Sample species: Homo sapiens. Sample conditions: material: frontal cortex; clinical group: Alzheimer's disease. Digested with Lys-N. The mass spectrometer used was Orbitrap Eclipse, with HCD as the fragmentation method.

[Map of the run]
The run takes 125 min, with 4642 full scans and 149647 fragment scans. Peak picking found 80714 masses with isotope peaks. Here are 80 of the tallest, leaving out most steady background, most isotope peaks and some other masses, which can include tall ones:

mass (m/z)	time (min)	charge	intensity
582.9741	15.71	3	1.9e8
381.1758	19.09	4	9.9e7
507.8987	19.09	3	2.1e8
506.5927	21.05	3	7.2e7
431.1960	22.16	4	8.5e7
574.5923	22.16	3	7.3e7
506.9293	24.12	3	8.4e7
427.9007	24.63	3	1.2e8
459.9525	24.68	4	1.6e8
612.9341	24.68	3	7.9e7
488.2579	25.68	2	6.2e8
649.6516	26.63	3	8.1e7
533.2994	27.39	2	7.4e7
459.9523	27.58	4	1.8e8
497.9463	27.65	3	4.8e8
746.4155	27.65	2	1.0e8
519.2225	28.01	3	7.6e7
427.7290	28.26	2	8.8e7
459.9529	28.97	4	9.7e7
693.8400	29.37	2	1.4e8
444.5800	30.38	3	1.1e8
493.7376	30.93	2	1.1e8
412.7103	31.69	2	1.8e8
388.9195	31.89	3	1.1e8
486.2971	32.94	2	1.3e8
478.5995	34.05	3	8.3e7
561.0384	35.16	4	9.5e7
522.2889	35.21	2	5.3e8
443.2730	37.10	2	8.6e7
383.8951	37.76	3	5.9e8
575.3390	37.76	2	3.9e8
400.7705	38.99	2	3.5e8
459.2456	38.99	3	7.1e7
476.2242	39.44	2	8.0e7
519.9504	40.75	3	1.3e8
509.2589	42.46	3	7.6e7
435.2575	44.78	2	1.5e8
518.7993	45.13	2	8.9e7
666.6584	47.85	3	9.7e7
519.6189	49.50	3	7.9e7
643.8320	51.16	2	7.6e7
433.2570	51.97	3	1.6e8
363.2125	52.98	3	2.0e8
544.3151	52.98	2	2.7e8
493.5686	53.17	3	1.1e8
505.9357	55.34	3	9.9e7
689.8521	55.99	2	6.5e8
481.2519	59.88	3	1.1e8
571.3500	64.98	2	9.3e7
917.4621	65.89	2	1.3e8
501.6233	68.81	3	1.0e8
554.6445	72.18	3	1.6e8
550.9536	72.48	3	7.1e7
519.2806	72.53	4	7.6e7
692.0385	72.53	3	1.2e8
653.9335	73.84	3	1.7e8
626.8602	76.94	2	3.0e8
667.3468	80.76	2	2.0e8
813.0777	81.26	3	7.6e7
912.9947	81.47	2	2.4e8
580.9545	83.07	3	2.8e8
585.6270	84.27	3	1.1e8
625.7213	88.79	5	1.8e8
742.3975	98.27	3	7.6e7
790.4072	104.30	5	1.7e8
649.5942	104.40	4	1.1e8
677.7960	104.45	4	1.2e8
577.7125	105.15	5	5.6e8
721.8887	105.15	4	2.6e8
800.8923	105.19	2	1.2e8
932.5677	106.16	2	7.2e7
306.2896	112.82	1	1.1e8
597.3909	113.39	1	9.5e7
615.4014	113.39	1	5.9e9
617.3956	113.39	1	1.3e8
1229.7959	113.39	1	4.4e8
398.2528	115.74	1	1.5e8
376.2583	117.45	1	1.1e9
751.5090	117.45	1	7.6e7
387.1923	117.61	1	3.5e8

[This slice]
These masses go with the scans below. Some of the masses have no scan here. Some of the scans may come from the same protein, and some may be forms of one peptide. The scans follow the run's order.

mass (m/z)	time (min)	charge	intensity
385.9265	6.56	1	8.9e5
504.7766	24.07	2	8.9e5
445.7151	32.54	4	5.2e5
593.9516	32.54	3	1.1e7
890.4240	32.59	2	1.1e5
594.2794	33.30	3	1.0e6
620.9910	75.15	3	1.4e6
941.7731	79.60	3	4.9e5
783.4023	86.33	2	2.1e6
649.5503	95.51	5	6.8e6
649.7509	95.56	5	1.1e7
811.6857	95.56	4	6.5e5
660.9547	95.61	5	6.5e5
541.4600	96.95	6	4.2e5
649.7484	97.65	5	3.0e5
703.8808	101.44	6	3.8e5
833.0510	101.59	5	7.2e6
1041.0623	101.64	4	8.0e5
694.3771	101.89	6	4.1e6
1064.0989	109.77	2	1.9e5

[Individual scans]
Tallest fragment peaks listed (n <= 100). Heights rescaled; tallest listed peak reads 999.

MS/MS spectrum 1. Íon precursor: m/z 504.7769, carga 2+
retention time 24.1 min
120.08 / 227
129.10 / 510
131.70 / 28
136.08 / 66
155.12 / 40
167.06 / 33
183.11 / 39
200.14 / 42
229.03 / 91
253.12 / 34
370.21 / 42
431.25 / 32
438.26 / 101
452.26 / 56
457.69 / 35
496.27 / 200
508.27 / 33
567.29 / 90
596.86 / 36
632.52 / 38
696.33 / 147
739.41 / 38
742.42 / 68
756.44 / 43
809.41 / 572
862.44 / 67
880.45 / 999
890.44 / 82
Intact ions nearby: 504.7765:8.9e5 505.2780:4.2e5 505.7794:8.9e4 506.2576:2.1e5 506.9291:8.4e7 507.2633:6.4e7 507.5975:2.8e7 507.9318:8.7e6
Possible identities:
1) KALERASFS | 0.99
Fragment assignments: 253.12 y2 +FS, 567.29 y5 +RAS, 696.33 y6 +E, 809.41 y7 +L, 880.45 y8 +A, 200.14 b2 +KA, 756.44 b7, 452.26 b8++ +F, 862.44 y8-H2O, 183.11 b2-NH3, 739.41 b7-NH3, 370.21 b7-NH3++, 496.27 prec-NH3++, 120.08 imm(F)

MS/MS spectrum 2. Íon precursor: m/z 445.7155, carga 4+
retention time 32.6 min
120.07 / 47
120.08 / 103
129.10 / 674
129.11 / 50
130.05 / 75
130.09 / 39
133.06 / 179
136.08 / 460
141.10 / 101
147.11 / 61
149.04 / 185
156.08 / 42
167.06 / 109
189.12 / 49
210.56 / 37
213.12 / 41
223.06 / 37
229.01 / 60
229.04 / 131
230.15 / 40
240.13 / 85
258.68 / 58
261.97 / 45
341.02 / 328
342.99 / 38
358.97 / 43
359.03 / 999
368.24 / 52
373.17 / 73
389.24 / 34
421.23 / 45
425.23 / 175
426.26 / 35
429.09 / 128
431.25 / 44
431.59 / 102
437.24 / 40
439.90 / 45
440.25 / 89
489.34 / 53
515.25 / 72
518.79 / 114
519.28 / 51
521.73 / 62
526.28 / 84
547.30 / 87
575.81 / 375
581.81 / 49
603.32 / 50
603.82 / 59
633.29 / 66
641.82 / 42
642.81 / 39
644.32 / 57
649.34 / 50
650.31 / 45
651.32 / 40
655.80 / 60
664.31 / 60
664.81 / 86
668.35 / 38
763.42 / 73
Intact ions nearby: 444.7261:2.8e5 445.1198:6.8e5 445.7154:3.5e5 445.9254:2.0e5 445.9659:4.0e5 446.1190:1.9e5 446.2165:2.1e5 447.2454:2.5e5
Possible identities:
1) KEDAANNYARGHYTIG | 0.90
Fragment assignments: 189.12 y2 +IG, 373.17 b3 +KED, 515.25 b5 +AA, 664.31 b12++, 240.13 b2-H2O, 655.80 b12-NH3++, 230.15 a2, 129.11 imm(R), 136.08 imm(Y), 664.81 b12++ iso1

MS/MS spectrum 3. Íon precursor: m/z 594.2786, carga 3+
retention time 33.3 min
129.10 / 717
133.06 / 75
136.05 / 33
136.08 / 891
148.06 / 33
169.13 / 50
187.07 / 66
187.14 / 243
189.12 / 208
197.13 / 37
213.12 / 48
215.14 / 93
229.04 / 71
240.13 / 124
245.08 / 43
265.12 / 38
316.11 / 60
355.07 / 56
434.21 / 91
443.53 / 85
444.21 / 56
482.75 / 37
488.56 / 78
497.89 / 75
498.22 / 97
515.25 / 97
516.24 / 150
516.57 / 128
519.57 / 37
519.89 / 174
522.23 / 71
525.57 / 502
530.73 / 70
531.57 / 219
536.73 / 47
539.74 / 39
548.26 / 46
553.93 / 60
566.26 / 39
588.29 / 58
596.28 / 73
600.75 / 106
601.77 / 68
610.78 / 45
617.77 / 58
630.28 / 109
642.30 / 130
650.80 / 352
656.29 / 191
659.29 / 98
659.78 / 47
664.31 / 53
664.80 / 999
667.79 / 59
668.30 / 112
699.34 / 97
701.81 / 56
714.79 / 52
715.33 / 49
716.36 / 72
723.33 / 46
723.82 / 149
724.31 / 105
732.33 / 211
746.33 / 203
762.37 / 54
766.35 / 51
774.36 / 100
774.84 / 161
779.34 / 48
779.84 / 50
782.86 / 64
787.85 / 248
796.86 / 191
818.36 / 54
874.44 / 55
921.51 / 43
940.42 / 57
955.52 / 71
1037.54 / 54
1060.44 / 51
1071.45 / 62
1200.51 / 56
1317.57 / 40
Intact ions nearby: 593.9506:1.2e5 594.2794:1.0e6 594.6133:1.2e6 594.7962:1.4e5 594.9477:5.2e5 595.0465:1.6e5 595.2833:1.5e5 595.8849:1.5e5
Relative to scan 2, this peptide measures about 0.98 Da heavier. Recurring here: that scan's b5 and y2. Shifted by that mass, divided by the ion's charge: scan 2's b12++ to 664.80.
Possible identities:
1) KEDAAN(deam)NYARGHYTIG | 0.80
2) KEDAANN(deam)YARGHYTIG | 0.15
Fragment assignments (best match): 189.12 y2 +IG, 874.44 y8, 444.21 b4, 515.25 b5 +A, 630.28 b6 +N(deam), 596.28 b11++, 664.80 b12++ +H, 746.33 b13++ +Y, 796.86 b14++ +T, 818.36 y15-NH3++, 240.13 b2-H2O, 498.22 b5-NH3, 656.29 b12-NH3++, 787.85 b14-H2O++, 588.29 prec-H2O+++, 316.11 internal EDA, 136.08 imm(Y)

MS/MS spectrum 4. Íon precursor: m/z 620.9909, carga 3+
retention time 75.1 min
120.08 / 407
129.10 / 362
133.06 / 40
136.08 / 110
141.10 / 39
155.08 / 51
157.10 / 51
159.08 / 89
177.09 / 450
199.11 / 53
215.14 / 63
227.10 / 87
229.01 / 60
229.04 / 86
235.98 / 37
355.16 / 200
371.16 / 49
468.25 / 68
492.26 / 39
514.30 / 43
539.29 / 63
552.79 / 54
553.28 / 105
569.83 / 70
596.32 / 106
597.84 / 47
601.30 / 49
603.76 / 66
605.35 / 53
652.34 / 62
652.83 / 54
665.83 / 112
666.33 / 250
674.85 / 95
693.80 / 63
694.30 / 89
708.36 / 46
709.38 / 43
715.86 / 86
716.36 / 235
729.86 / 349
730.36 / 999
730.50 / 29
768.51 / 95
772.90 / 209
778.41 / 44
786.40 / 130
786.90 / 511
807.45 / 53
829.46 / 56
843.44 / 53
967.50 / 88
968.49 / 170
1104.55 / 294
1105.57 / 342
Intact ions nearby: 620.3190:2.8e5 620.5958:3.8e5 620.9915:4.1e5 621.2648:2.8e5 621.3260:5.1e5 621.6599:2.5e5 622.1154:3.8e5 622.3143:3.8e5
Possible identities:
1) TGTYRQLFHPEQLITG | 0.99
Fragment assignments: 177.09 y2 +TG, 159.08 b2 +TG, 967.50 b8, 1104.55 b9 +H, 552.79 b9++, 601.30 b10++ +P, 665.83 b11++ +E, 729.86 b12++ +Q, 786.40 b13++ +L, 843.44 y14-NH3++, 355.16 internal PEQ, 468.25 internal PEQL, 120.08 imm(F), 136.08 imm(Y)

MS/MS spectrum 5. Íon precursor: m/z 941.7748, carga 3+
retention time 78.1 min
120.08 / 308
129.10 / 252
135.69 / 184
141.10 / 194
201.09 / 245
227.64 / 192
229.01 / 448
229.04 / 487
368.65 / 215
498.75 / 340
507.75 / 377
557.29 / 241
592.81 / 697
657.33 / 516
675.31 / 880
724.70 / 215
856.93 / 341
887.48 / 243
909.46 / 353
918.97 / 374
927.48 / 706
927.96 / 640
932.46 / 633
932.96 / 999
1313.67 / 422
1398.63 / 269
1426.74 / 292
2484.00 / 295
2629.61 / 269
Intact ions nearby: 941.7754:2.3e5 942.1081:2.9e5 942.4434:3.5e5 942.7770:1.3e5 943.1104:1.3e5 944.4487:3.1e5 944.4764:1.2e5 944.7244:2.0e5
Possible identities:
1) (cam)-KAYHEQLSVAEITNAC(cam)FEPANQM(ox)V | 0.25
2) KAYH(cam)EQLSVAEITNAC(cam)FEPANQM(ox)V | 0.05
3) KAYHE(cam)QLSVAEITNAC(cam)FEPANQM(ox)V | 0.05
4) none of these | 0.65
Fragment assignments (best match): 675.31 y6, 557.29 b4, 927.48 b7 +EQL, 507.75 b8++ +S, 592.81 b10++ +VA, 1313.67 b11 +E, 657.33 b11++, 1426.74 b12 +I, 856.93 b15++ +TNA, 120.08 b2-H2O++, 909.46 b7-H2O, 498.75 b8-H2O++, 201.09 internal AE

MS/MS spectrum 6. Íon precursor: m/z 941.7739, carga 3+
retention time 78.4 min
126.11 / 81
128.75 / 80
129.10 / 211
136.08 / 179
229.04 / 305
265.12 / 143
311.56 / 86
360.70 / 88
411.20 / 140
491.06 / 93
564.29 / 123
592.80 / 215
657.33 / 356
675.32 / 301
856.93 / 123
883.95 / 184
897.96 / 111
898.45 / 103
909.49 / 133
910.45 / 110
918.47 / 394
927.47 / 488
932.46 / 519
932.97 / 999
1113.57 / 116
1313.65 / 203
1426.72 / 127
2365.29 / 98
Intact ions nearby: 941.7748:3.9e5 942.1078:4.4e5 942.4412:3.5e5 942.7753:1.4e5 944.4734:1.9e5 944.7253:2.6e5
Possible identities:
1) KAYH(cam)EQLSVAEITNAC(cam)FEPANQM(ox)V | 0.20
2) (cam)-KAYHEQLSVAEITNAC(cam)FEPANQM(ox)V | 0.10
3) KAYHE(cam)QLSVAEITNAC(cam)FEPANQM(ox)V | 0.05
4) none of these | 0.65
Fragment assignments (best match): 265.12 y2 +M(ox)V, 675.32 y6, 927.47 b7, 1113.57 b9 +SV, 592.80 b10++ +A, 1313.65 b11 +E, 657.33 b11++, 1426.72 b12 +I, 856.93 b15++ +TNA, 910.45 b7-NH3, 136.08 imm(Y)

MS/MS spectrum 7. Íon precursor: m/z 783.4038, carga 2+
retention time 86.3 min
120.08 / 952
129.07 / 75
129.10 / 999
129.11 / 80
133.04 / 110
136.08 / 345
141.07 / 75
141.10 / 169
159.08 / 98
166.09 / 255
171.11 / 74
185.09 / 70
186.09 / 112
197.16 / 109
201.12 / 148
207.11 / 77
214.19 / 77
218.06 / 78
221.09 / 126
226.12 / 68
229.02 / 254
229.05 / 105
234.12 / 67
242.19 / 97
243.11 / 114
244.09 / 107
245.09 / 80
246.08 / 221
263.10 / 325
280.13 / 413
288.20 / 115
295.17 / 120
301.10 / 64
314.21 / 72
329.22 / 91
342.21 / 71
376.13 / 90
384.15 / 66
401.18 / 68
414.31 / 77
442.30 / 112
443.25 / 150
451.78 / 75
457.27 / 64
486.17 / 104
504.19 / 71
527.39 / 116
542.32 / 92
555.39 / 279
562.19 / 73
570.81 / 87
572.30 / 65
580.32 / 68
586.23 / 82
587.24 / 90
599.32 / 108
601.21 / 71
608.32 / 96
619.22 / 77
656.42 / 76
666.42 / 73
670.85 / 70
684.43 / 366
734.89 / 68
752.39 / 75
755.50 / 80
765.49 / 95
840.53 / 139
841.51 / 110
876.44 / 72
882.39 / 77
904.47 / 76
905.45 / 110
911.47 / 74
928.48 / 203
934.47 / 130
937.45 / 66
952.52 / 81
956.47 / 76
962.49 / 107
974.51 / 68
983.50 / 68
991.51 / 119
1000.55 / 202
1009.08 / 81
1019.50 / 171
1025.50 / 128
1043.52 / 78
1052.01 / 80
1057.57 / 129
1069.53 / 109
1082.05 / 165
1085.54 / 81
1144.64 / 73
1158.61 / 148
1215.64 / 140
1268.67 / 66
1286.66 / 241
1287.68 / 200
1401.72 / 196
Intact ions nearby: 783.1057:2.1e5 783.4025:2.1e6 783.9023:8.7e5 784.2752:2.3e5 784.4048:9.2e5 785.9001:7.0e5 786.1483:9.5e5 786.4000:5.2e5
Possible identities:
1) KLSLLEVGC(cam)GTGANF | 0.99
Fragment assignments: 166.09 y1 +F, 280.13 y2 +N, 882.39 y9, 242.19 b2 +KL, 329.22 b3 +S, 442.30 b4 +L, 555.39 b5 +L, 684.43 b6 +E, 840.53 b8 +VG, 1000.55 b9 +C(cam), 1057.57 b10 +G, 1158.61 b11 +T, 1215.64 b12 +G, 608.32 b12++, 1286.66 b13 +A, 263.10 y2-NH3, 666.42 b6-H2O, 765.49 b7-H2O, 570.81 b11-H2O++, 599.32 b12-H2O++, 1268.67 b13-H2O, 214.19 a2, 414.31 a4, 527.39 a5, 243.11 internal GAN, 314.21 internal LSL, 376.13 internal GC(cam)GT, 443.25 internal SLLE, 120.08 imm(F), 133.04 imm(C(cam))

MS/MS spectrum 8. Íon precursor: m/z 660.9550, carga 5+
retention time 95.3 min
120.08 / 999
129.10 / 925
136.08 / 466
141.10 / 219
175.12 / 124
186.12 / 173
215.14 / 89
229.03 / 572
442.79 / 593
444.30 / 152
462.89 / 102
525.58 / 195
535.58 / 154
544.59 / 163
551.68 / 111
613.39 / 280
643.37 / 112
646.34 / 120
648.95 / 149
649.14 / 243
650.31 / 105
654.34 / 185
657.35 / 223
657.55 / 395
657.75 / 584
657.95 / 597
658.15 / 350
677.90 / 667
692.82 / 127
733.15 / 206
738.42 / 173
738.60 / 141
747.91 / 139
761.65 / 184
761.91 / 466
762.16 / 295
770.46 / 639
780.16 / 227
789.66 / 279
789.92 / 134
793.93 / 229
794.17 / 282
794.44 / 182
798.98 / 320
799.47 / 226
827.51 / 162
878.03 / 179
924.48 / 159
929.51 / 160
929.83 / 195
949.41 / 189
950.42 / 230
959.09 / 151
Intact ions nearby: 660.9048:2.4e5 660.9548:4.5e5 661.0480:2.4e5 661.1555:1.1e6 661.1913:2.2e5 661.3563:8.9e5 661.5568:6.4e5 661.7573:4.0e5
Possible identities:
1) KEDAANNYARGH(cam)YTIGKEIIDLVLDRIR | 0.15
2) KED(cam)AANNYARGHYTIGKEIIDLVLDRIR | 0.05
3) KE(cam)DAANNYARGHYTIGKEIIDLVLDRIR | 0.05
4) none of these | 0.75
Fragment assignments (best match): 175.12 y1 +R, 444.30 y3 +RI, 442.79 y7++, 613.39 y10++ +IID, 677.90 y11++ +E, 770.46 y13++ +GK, 551.68 y14+++ +I, 929.51 y23+++, 692.82 b12++, 657.35 prec-H2O^5, 657.55 prec-NH3^5, 136.08 imm(Y), 657.75 prec-NH3^5 iso1, 657.95 prec-NH3^5 iso2

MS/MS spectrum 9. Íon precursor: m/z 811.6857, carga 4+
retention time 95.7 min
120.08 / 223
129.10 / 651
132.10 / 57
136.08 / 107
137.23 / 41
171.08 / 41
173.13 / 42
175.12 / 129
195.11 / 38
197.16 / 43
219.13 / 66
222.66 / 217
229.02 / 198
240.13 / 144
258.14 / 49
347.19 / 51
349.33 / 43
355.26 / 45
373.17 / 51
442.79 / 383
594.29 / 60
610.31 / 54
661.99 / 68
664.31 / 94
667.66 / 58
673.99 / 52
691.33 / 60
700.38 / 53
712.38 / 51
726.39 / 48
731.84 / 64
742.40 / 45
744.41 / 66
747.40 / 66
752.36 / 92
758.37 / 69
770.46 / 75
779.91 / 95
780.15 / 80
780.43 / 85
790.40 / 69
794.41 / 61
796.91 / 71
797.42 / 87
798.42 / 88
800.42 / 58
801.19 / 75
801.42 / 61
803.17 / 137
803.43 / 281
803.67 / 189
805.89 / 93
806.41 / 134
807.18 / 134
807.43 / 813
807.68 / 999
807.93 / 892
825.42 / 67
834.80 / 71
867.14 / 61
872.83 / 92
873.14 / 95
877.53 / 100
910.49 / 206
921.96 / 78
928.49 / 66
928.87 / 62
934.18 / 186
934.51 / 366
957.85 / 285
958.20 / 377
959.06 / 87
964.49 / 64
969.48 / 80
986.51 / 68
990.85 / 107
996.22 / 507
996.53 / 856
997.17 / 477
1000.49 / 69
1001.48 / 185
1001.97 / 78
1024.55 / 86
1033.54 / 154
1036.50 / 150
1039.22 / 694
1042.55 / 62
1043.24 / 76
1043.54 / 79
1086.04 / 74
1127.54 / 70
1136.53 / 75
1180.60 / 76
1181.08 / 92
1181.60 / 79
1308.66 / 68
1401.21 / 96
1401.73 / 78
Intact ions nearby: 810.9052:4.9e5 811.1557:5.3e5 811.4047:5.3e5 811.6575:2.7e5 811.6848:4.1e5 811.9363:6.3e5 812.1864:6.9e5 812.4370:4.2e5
Possible identities:
1) KEDAANNYARGHYTIGKEIIDLVLDRIR | 0.90
Fragment assignments: 175.12 y1 +R, 222.66 y3++ +RI, 442.79 y7++, 770.46 y13++, 877.53 y15++ +TI, 959.06 y16++ +Y, 910.49 y23+++, 934.18 y24+++ +A, 957.85 y25+++ +A, 1039.22 y27+++ +ED, 258.14 b2 +KE, 373.17 b3 +D, 664.31 b12++, 1180.60 b21++, 240.13 b2-H2O, 1001.48 b18-NH3++, 807.18 prec-H2O++++, 807.43 prec-NH3++++, 136.08 imm(Y), 807.68 prec-NH3++++ iso1, 807.93 prec-NH3++++ iso2, 934.51 y24+++ iso1

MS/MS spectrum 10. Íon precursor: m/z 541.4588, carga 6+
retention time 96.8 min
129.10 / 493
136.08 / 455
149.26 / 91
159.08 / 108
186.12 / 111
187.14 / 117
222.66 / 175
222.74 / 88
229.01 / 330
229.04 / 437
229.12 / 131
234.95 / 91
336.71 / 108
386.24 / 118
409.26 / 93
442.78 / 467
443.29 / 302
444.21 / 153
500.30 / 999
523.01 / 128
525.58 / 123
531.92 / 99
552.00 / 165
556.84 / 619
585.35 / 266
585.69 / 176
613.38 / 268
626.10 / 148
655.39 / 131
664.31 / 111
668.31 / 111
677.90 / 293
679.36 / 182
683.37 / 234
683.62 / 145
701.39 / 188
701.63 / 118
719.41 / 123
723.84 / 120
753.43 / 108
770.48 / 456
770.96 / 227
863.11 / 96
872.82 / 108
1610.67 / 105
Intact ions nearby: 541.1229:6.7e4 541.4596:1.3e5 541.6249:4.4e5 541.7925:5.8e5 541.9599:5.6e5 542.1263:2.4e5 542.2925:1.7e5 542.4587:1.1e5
The same neutral mass as scan 9, at another charge. Shared peaks include that scan's b12++, y3++ and y7++.
Possible identities:
1) KEDAANNYARGHYTIGKEIIDLVLDRIR | 0.90
Fragment assignments: 222.66 y3++ +RIR, 336.71 y5++ +LD, 386.24 y6++ +V, 442.78 y7++ +L, 500.30 y8++ +D, 556.84 y9++ +I, 613.38 y10++ +I, 409.26 y10+++, 677.90 y11++ +E, 585.35 y15+++, 444.21 b4, 664.31 b12++, 655.39 y5-NH3, 186.12 internal GK, 229.12 internal ID, 136.08 imm(Y)

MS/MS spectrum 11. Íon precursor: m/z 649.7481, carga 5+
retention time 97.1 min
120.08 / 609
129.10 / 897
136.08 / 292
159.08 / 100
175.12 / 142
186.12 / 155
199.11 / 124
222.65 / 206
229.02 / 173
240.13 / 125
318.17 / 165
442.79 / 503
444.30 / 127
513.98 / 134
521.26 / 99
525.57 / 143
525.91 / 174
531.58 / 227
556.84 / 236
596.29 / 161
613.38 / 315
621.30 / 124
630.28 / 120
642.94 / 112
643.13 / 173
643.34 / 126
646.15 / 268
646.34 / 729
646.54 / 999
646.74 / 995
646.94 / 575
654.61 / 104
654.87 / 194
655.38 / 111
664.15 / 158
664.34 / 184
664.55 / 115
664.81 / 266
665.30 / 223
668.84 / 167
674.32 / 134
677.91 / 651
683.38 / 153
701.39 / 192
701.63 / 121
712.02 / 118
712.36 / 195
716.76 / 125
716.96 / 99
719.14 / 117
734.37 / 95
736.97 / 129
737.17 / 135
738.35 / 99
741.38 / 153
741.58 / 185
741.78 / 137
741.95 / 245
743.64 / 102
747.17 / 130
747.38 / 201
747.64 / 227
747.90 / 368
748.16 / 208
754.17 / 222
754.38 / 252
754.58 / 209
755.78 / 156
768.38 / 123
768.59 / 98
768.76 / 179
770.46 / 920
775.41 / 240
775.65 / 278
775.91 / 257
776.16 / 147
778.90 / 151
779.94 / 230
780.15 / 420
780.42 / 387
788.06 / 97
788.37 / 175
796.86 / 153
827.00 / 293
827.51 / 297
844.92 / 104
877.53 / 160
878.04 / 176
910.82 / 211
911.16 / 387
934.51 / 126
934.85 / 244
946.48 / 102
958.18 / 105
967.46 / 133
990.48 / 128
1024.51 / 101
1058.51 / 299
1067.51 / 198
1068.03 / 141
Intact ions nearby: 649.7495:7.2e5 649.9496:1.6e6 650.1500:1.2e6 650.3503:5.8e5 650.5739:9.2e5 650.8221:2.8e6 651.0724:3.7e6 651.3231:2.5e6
Relative to scan 9, the neutral mass is about 0.99 Da heavier. Shared peaks include that scan's y1, y3++, y7++, y13++ and y15++. Moved by the same mass, divided by the ion's charge: scan 9's b12++ to 664.81, y23+++ to 910.82, y24+++ to 934.51, y25+++ to 958.18.
Possible identities:
1) KEDAAN(deam)NYARGHYTIGKEIIDLVLDRIR | 0.65
2) KEDAANN(deam)YARGHYTIGKEIIDLVLDRIR | 0.25
Fragment assignments (best match): 175.12 y1 +R, 444.30 y3 +RI, 222.65 y3++, 442.79 y7++, 556.84 y9++ +ID, 613.38 y10++ +I, 677.91 y11++ +E, 741.95 y12++ +K, 770.46 y13++ +G, 513.98 y13+++, 827.00 y14++ +I, 877.53 y15++ +T, 910.82 y23+++, 934.51 y24+++ +A, 958.18 y25+++ +A, 664.81 b12++, 796.86 b14++ +YT, 531.58 b14+++, 655.38 y5-NH3, 240.13 b2-H2O, 1058.51 b19-NH3++, 646.15 prec-H2O^5, 646.34 prec-NH3^5, 136.08 imm(Y), 646.54 prec-NH3^5 iso1, 646.74 prec-NH3^5 iso2, 934.85 y24+++ iso1

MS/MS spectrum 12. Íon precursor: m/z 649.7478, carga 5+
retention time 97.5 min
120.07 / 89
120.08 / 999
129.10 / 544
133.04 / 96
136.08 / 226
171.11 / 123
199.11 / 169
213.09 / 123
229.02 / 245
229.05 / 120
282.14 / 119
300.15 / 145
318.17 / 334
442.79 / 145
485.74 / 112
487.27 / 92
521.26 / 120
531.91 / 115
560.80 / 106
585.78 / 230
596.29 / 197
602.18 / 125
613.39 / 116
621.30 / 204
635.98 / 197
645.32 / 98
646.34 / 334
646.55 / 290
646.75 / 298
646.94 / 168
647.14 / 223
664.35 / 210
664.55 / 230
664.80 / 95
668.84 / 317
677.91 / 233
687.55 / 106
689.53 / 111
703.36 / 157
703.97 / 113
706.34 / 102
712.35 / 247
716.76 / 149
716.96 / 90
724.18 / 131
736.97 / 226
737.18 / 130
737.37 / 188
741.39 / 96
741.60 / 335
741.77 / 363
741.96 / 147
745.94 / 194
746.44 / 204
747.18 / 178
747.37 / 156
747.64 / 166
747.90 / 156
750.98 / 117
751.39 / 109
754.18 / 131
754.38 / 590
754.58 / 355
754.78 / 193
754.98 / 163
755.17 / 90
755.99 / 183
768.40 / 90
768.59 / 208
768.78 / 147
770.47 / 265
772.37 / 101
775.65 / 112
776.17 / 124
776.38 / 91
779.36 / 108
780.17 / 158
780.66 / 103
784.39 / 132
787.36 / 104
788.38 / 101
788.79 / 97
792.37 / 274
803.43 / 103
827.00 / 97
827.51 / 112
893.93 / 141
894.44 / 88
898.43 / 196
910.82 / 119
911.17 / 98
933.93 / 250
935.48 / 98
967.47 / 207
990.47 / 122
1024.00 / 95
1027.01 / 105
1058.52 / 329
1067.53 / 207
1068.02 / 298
Possible identities:
1) KEDAAN(deam)NYARGHYTIGKEIIDLVLDRIR | 0.45
2) KEDAANN(deam)YARGHYTIGKEIIDLVLDRIR | 0.35
3) none of these | 0.20
Fragment assignments (best match): 442.79 y7++, 613.39 y10++ +IID, 677.91 y11++ +E, 741.96 y12++ +K, 770.47 y13++ +G, 827.00 y14++ +I, 910.82 y23+++, 664.80 b12++, 1058.52 b19-NH3++, 646.34 prec-NH3^5, 136.08 imm(Y), 827.51 y14++ iso1

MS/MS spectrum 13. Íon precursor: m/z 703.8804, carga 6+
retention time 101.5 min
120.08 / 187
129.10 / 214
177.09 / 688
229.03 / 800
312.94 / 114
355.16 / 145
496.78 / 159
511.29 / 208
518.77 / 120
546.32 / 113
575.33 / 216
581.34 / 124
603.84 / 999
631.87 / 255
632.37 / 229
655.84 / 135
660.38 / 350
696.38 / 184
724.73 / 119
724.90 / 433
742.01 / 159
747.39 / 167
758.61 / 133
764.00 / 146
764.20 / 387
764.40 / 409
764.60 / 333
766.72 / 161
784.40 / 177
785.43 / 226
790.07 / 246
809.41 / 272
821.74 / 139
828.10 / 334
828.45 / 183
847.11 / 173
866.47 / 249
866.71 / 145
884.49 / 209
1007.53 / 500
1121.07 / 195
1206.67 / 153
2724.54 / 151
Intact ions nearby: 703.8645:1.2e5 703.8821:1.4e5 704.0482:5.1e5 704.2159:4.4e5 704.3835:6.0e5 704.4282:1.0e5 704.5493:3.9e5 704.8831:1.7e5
Possible identities:
1) KH(cam)VPRAVFVDLEPTVIDEVRTGTYRQLFHPEQLITG | 0.30
2) none of these | 0.70
Fragment assignments: 177.09 y2 +TG, 496.78 b8++, 546.32 b9++ +V, 1206.67 b10 +D, 603.84 b10++, 660.38 b11++ +L, 724.90 b12++ +E, 355.16 internal PEQ, 120.08 imm(F)

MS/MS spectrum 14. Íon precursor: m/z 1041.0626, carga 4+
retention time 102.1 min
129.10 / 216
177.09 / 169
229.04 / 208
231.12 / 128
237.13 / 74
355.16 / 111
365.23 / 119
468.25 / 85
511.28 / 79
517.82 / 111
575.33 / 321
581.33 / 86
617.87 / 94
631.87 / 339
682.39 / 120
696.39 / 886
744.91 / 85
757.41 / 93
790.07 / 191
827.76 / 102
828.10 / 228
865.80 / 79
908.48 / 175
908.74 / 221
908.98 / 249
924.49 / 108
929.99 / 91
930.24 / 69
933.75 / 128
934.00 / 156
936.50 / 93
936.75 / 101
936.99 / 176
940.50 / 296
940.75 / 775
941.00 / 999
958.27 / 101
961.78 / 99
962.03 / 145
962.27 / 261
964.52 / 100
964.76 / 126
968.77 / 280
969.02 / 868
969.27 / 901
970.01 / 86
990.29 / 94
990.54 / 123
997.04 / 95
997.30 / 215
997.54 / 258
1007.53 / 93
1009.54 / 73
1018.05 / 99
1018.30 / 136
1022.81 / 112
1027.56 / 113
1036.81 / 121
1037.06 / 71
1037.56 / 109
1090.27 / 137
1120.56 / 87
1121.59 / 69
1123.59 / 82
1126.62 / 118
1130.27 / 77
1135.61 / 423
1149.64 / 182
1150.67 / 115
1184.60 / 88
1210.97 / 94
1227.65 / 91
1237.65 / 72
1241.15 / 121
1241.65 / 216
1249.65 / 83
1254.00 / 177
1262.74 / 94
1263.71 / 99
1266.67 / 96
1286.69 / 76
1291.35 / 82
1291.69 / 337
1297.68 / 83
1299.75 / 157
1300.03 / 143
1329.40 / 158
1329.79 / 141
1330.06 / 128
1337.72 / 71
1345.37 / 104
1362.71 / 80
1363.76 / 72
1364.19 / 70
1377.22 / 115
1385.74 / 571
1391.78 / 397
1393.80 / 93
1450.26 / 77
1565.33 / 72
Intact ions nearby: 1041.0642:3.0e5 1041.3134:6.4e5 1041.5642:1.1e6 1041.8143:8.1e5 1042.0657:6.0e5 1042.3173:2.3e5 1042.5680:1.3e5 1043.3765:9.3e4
Possible identities:
1) KHVPRAVFVDLEPTVIDEVRTGTYRQLFHPEQLITG | 0.90
Fragment assignments: 177.09 y2 +TG, 757.41 y7, 1286.69 y22++, 1385.74 y24++ +PT, 1450.26 y25++ +E, 365.23 b3 +KHV, 517.82 b9++, 1149.64 b10 +D, 575.33 b10++, 1262.74 b11 +L, 631.87 b11++, 1391.78 b12 +E, 696.39 b12++, 744.91 b13++ +P, 908.48 b24+++, 1135.61 b29+++, 1210.97 b31+++ +PE, 1291.35 b33+++ +QL, 1377.22 y24-NH3++, 1036.81 prec-NH3++++, 355.16 internal PEQ, 581.33 internal PEQLI, 1037.06 prec-NH3++++ iso1, 1291.69 b33+++ iso1

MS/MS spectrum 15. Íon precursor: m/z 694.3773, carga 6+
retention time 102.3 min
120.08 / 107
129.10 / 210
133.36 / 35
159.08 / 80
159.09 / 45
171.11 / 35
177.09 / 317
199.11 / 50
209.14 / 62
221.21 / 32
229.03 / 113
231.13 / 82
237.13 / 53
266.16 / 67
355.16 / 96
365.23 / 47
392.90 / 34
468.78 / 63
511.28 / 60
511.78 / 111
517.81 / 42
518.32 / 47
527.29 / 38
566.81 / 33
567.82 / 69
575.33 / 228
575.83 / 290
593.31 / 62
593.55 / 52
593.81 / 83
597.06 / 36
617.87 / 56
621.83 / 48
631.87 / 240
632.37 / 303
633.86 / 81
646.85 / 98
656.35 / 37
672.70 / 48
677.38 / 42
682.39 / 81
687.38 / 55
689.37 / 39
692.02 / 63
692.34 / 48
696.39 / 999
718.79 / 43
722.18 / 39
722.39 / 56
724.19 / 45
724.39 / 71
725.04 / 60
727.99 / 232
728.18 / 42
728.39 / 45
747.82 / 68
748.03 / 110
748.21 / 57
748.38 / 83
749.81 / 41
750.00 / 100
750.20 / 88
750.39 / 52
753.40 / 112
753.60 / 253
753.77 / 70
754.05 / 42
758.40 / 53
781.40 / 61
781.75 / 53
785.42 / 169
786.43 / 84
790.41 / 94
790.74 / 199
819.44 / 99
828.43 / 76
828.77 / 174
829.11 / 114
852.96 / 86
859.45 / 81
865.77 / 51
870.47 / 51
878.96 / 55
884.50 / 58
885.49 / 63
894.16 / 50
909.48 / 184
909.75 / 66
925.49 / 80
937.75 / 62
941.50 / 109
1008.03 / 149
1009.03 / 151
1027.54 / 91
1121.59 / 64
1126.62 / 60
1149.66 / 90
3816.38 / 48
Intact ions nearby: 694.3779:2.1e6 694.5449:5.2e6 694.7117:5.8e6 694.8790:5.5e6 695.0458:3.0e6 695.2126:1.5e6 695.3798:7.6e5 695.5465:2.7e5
Same neutral mass as scan 14, in a different charge state and at about the same time. Shared peaks include that scan's b3, b10, b10++, b11++, b12++ and y2.
Possible identities:
1) KHVPRAVFVDLEPTVIDEVRTGTYRQLFHPEQLITG | 0.60
2) none of these | 0.40
Fragment assignments: 177.09 y2 +TG, 1009.03 y17++, 266.16 b2 +KH, 365.23 b3 +V, 1149.66 b10, 575.33 b10++, 631.87 b11++ +L, 696.39 b12++ +E, 159.08 y2-H2O, 566.81 b10-NH3++, 687.38 b12-H2O++, 786.43 b14-H2O++, 355.16 internal PEQ, 120.08 imm(F), 575.83 b10++ iso1, 632.37 b11++ iso1

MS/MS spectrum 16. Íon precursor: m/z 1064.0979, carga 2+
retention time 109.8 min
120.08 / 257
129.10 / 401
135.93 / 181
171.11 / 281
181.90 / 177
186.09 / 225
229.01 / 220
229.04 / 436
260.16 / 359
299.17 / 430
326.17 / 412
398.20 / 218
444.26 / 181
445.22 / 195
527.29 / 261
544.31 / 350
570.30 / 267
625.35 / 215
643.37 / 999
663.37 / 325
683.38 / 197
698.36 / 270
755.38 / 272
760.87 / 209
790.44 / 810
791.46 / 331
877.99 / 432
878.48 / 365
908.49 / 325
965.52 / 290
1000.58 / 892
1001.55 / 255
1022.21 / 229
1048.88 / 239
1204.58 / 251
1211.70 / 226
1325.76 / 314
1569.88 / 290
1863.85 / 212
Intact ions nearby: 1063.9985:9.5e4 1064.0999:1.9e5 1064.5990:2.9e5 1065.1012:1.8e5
Possible identities:
1) KNSTIVFPLPIDMLQGIIGA | 0.90
Fragment assignments: 260.16 y3 +IGA, 544.31 b5, 643.37 b6 +V, 790.44 b7 +F, 1000.58 b9 +PL, 1325.76 b12 +PID, 663.37 b12++, 1569.88 b14 +ML, 877.99 b16++ +QG, 527.29 b5-NH3, 171.11 internal GI, 186.09 internal QG, 299.17 internal LQG, 326.17 internal PID, 698.36 internal PIDMLQ, 120.08 imm(F)

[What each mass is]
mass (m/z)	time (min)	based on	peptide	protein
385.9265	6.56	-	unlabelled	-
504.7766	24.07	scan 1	KALERASFS	TMT1A
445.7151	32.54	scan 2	KEDAANNYARGHYTIG	TUBA1B (or a close relative)
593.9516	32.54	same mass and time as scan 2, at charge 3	KEDAANNYARGHYTIG	TUBA1B (or a close relative)
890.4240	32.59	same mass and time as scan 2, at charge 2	KEDAANNYARGHYTIG	TUBA1B (or a close relative)
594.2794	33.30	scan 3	KEDAAN(deam)NYARGHYTIG (site uncertain)	TUBA1B (or a close relative)
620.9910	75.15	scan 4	TGTYRQLFHPEQLITG	TUBA1B (or a close relative)
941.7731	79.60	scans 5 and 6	(cam)-KAYHEQLSVAEITNAC(cam)FEPANQM(ox)V (only a guess)	TUBA1B (or a close relative), if the peptide is right
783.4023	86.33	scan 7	KLSLLEVGC(cam)GTGANF	TMT1A
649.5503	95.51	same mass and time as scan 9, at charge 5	KEDAANNYARGHYTIGKEIIDLVLDRIR	TUBA1B (or a close relative)
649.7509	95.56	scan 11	KEDAAN(deam)NYARGHYTIGKEIIDLVLDRIR (site uncertain)	TUBA1B (or a close relative)
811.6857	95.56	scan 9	KEDAANNYARGHYTIGKEIIDLVLDRIR	TUBA1B (or a close relative)
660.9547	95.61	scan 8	KEDAANNYARGH(cam)YTIGKEIIDLVLDRIR (only a guess)	TUBA1B (or a close relative), if the peptide is right
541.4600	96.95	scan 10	KEDAANNYARGHYTIGKEIIDLVLDRIR	TUBA1B (or a close relative)
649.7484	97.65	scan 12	KEDAAN(deam)NYARGHYTIGKEIIDLVLDRIR (only a guess)	TUBA1B (or a close relative), if the peptide is right
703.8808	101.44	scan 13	KH(cam)VPRAVFVDLEPTVIDEVRTGTYRQLFHPEQLITG (only a guess)	TUBA1B (or a close relative), if the peptide is right
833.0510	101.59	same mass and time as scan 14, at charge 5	KHVPRAVFVDLEPTVIDEVRTGTYRQLFHPEQLITG	TUBA1B (or a close relative)
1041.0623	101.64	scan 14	KHVPRAVFVDLEPTVIDEVRTGTYRQLFHPEQLITG	TUBA1B (or a close relative)
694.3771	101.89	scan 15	KHVPRAVFVDLEPTVIDEVRTGTYRQLFHPEQLITG (uncertain)	TUBA1B (or a close relative), if the peptide is right
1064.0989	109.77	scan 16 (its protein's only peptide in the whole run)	KNSTIVFPLPIDMLQGIIGA	STOM (rests on one peptide)

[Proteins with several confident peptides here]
- Scans 1 and 7: 2 peptides of Thiol S-methyltransferase TMT1A (TMT1A, Q9H8H3). These scans cover residues 71-85 and 210-218 of its 244 residues.
- Scans 2, 3, 4, 9, 10, 11 and 14: 4 peptides of Tubulin alpha-1B chain (TUBA1B, P68363). These scans cover residues 60-123 of its 451 residues. Each could also come from a close relative. Scans 5, 6, 8, 12, 13 and 15 may belong here too.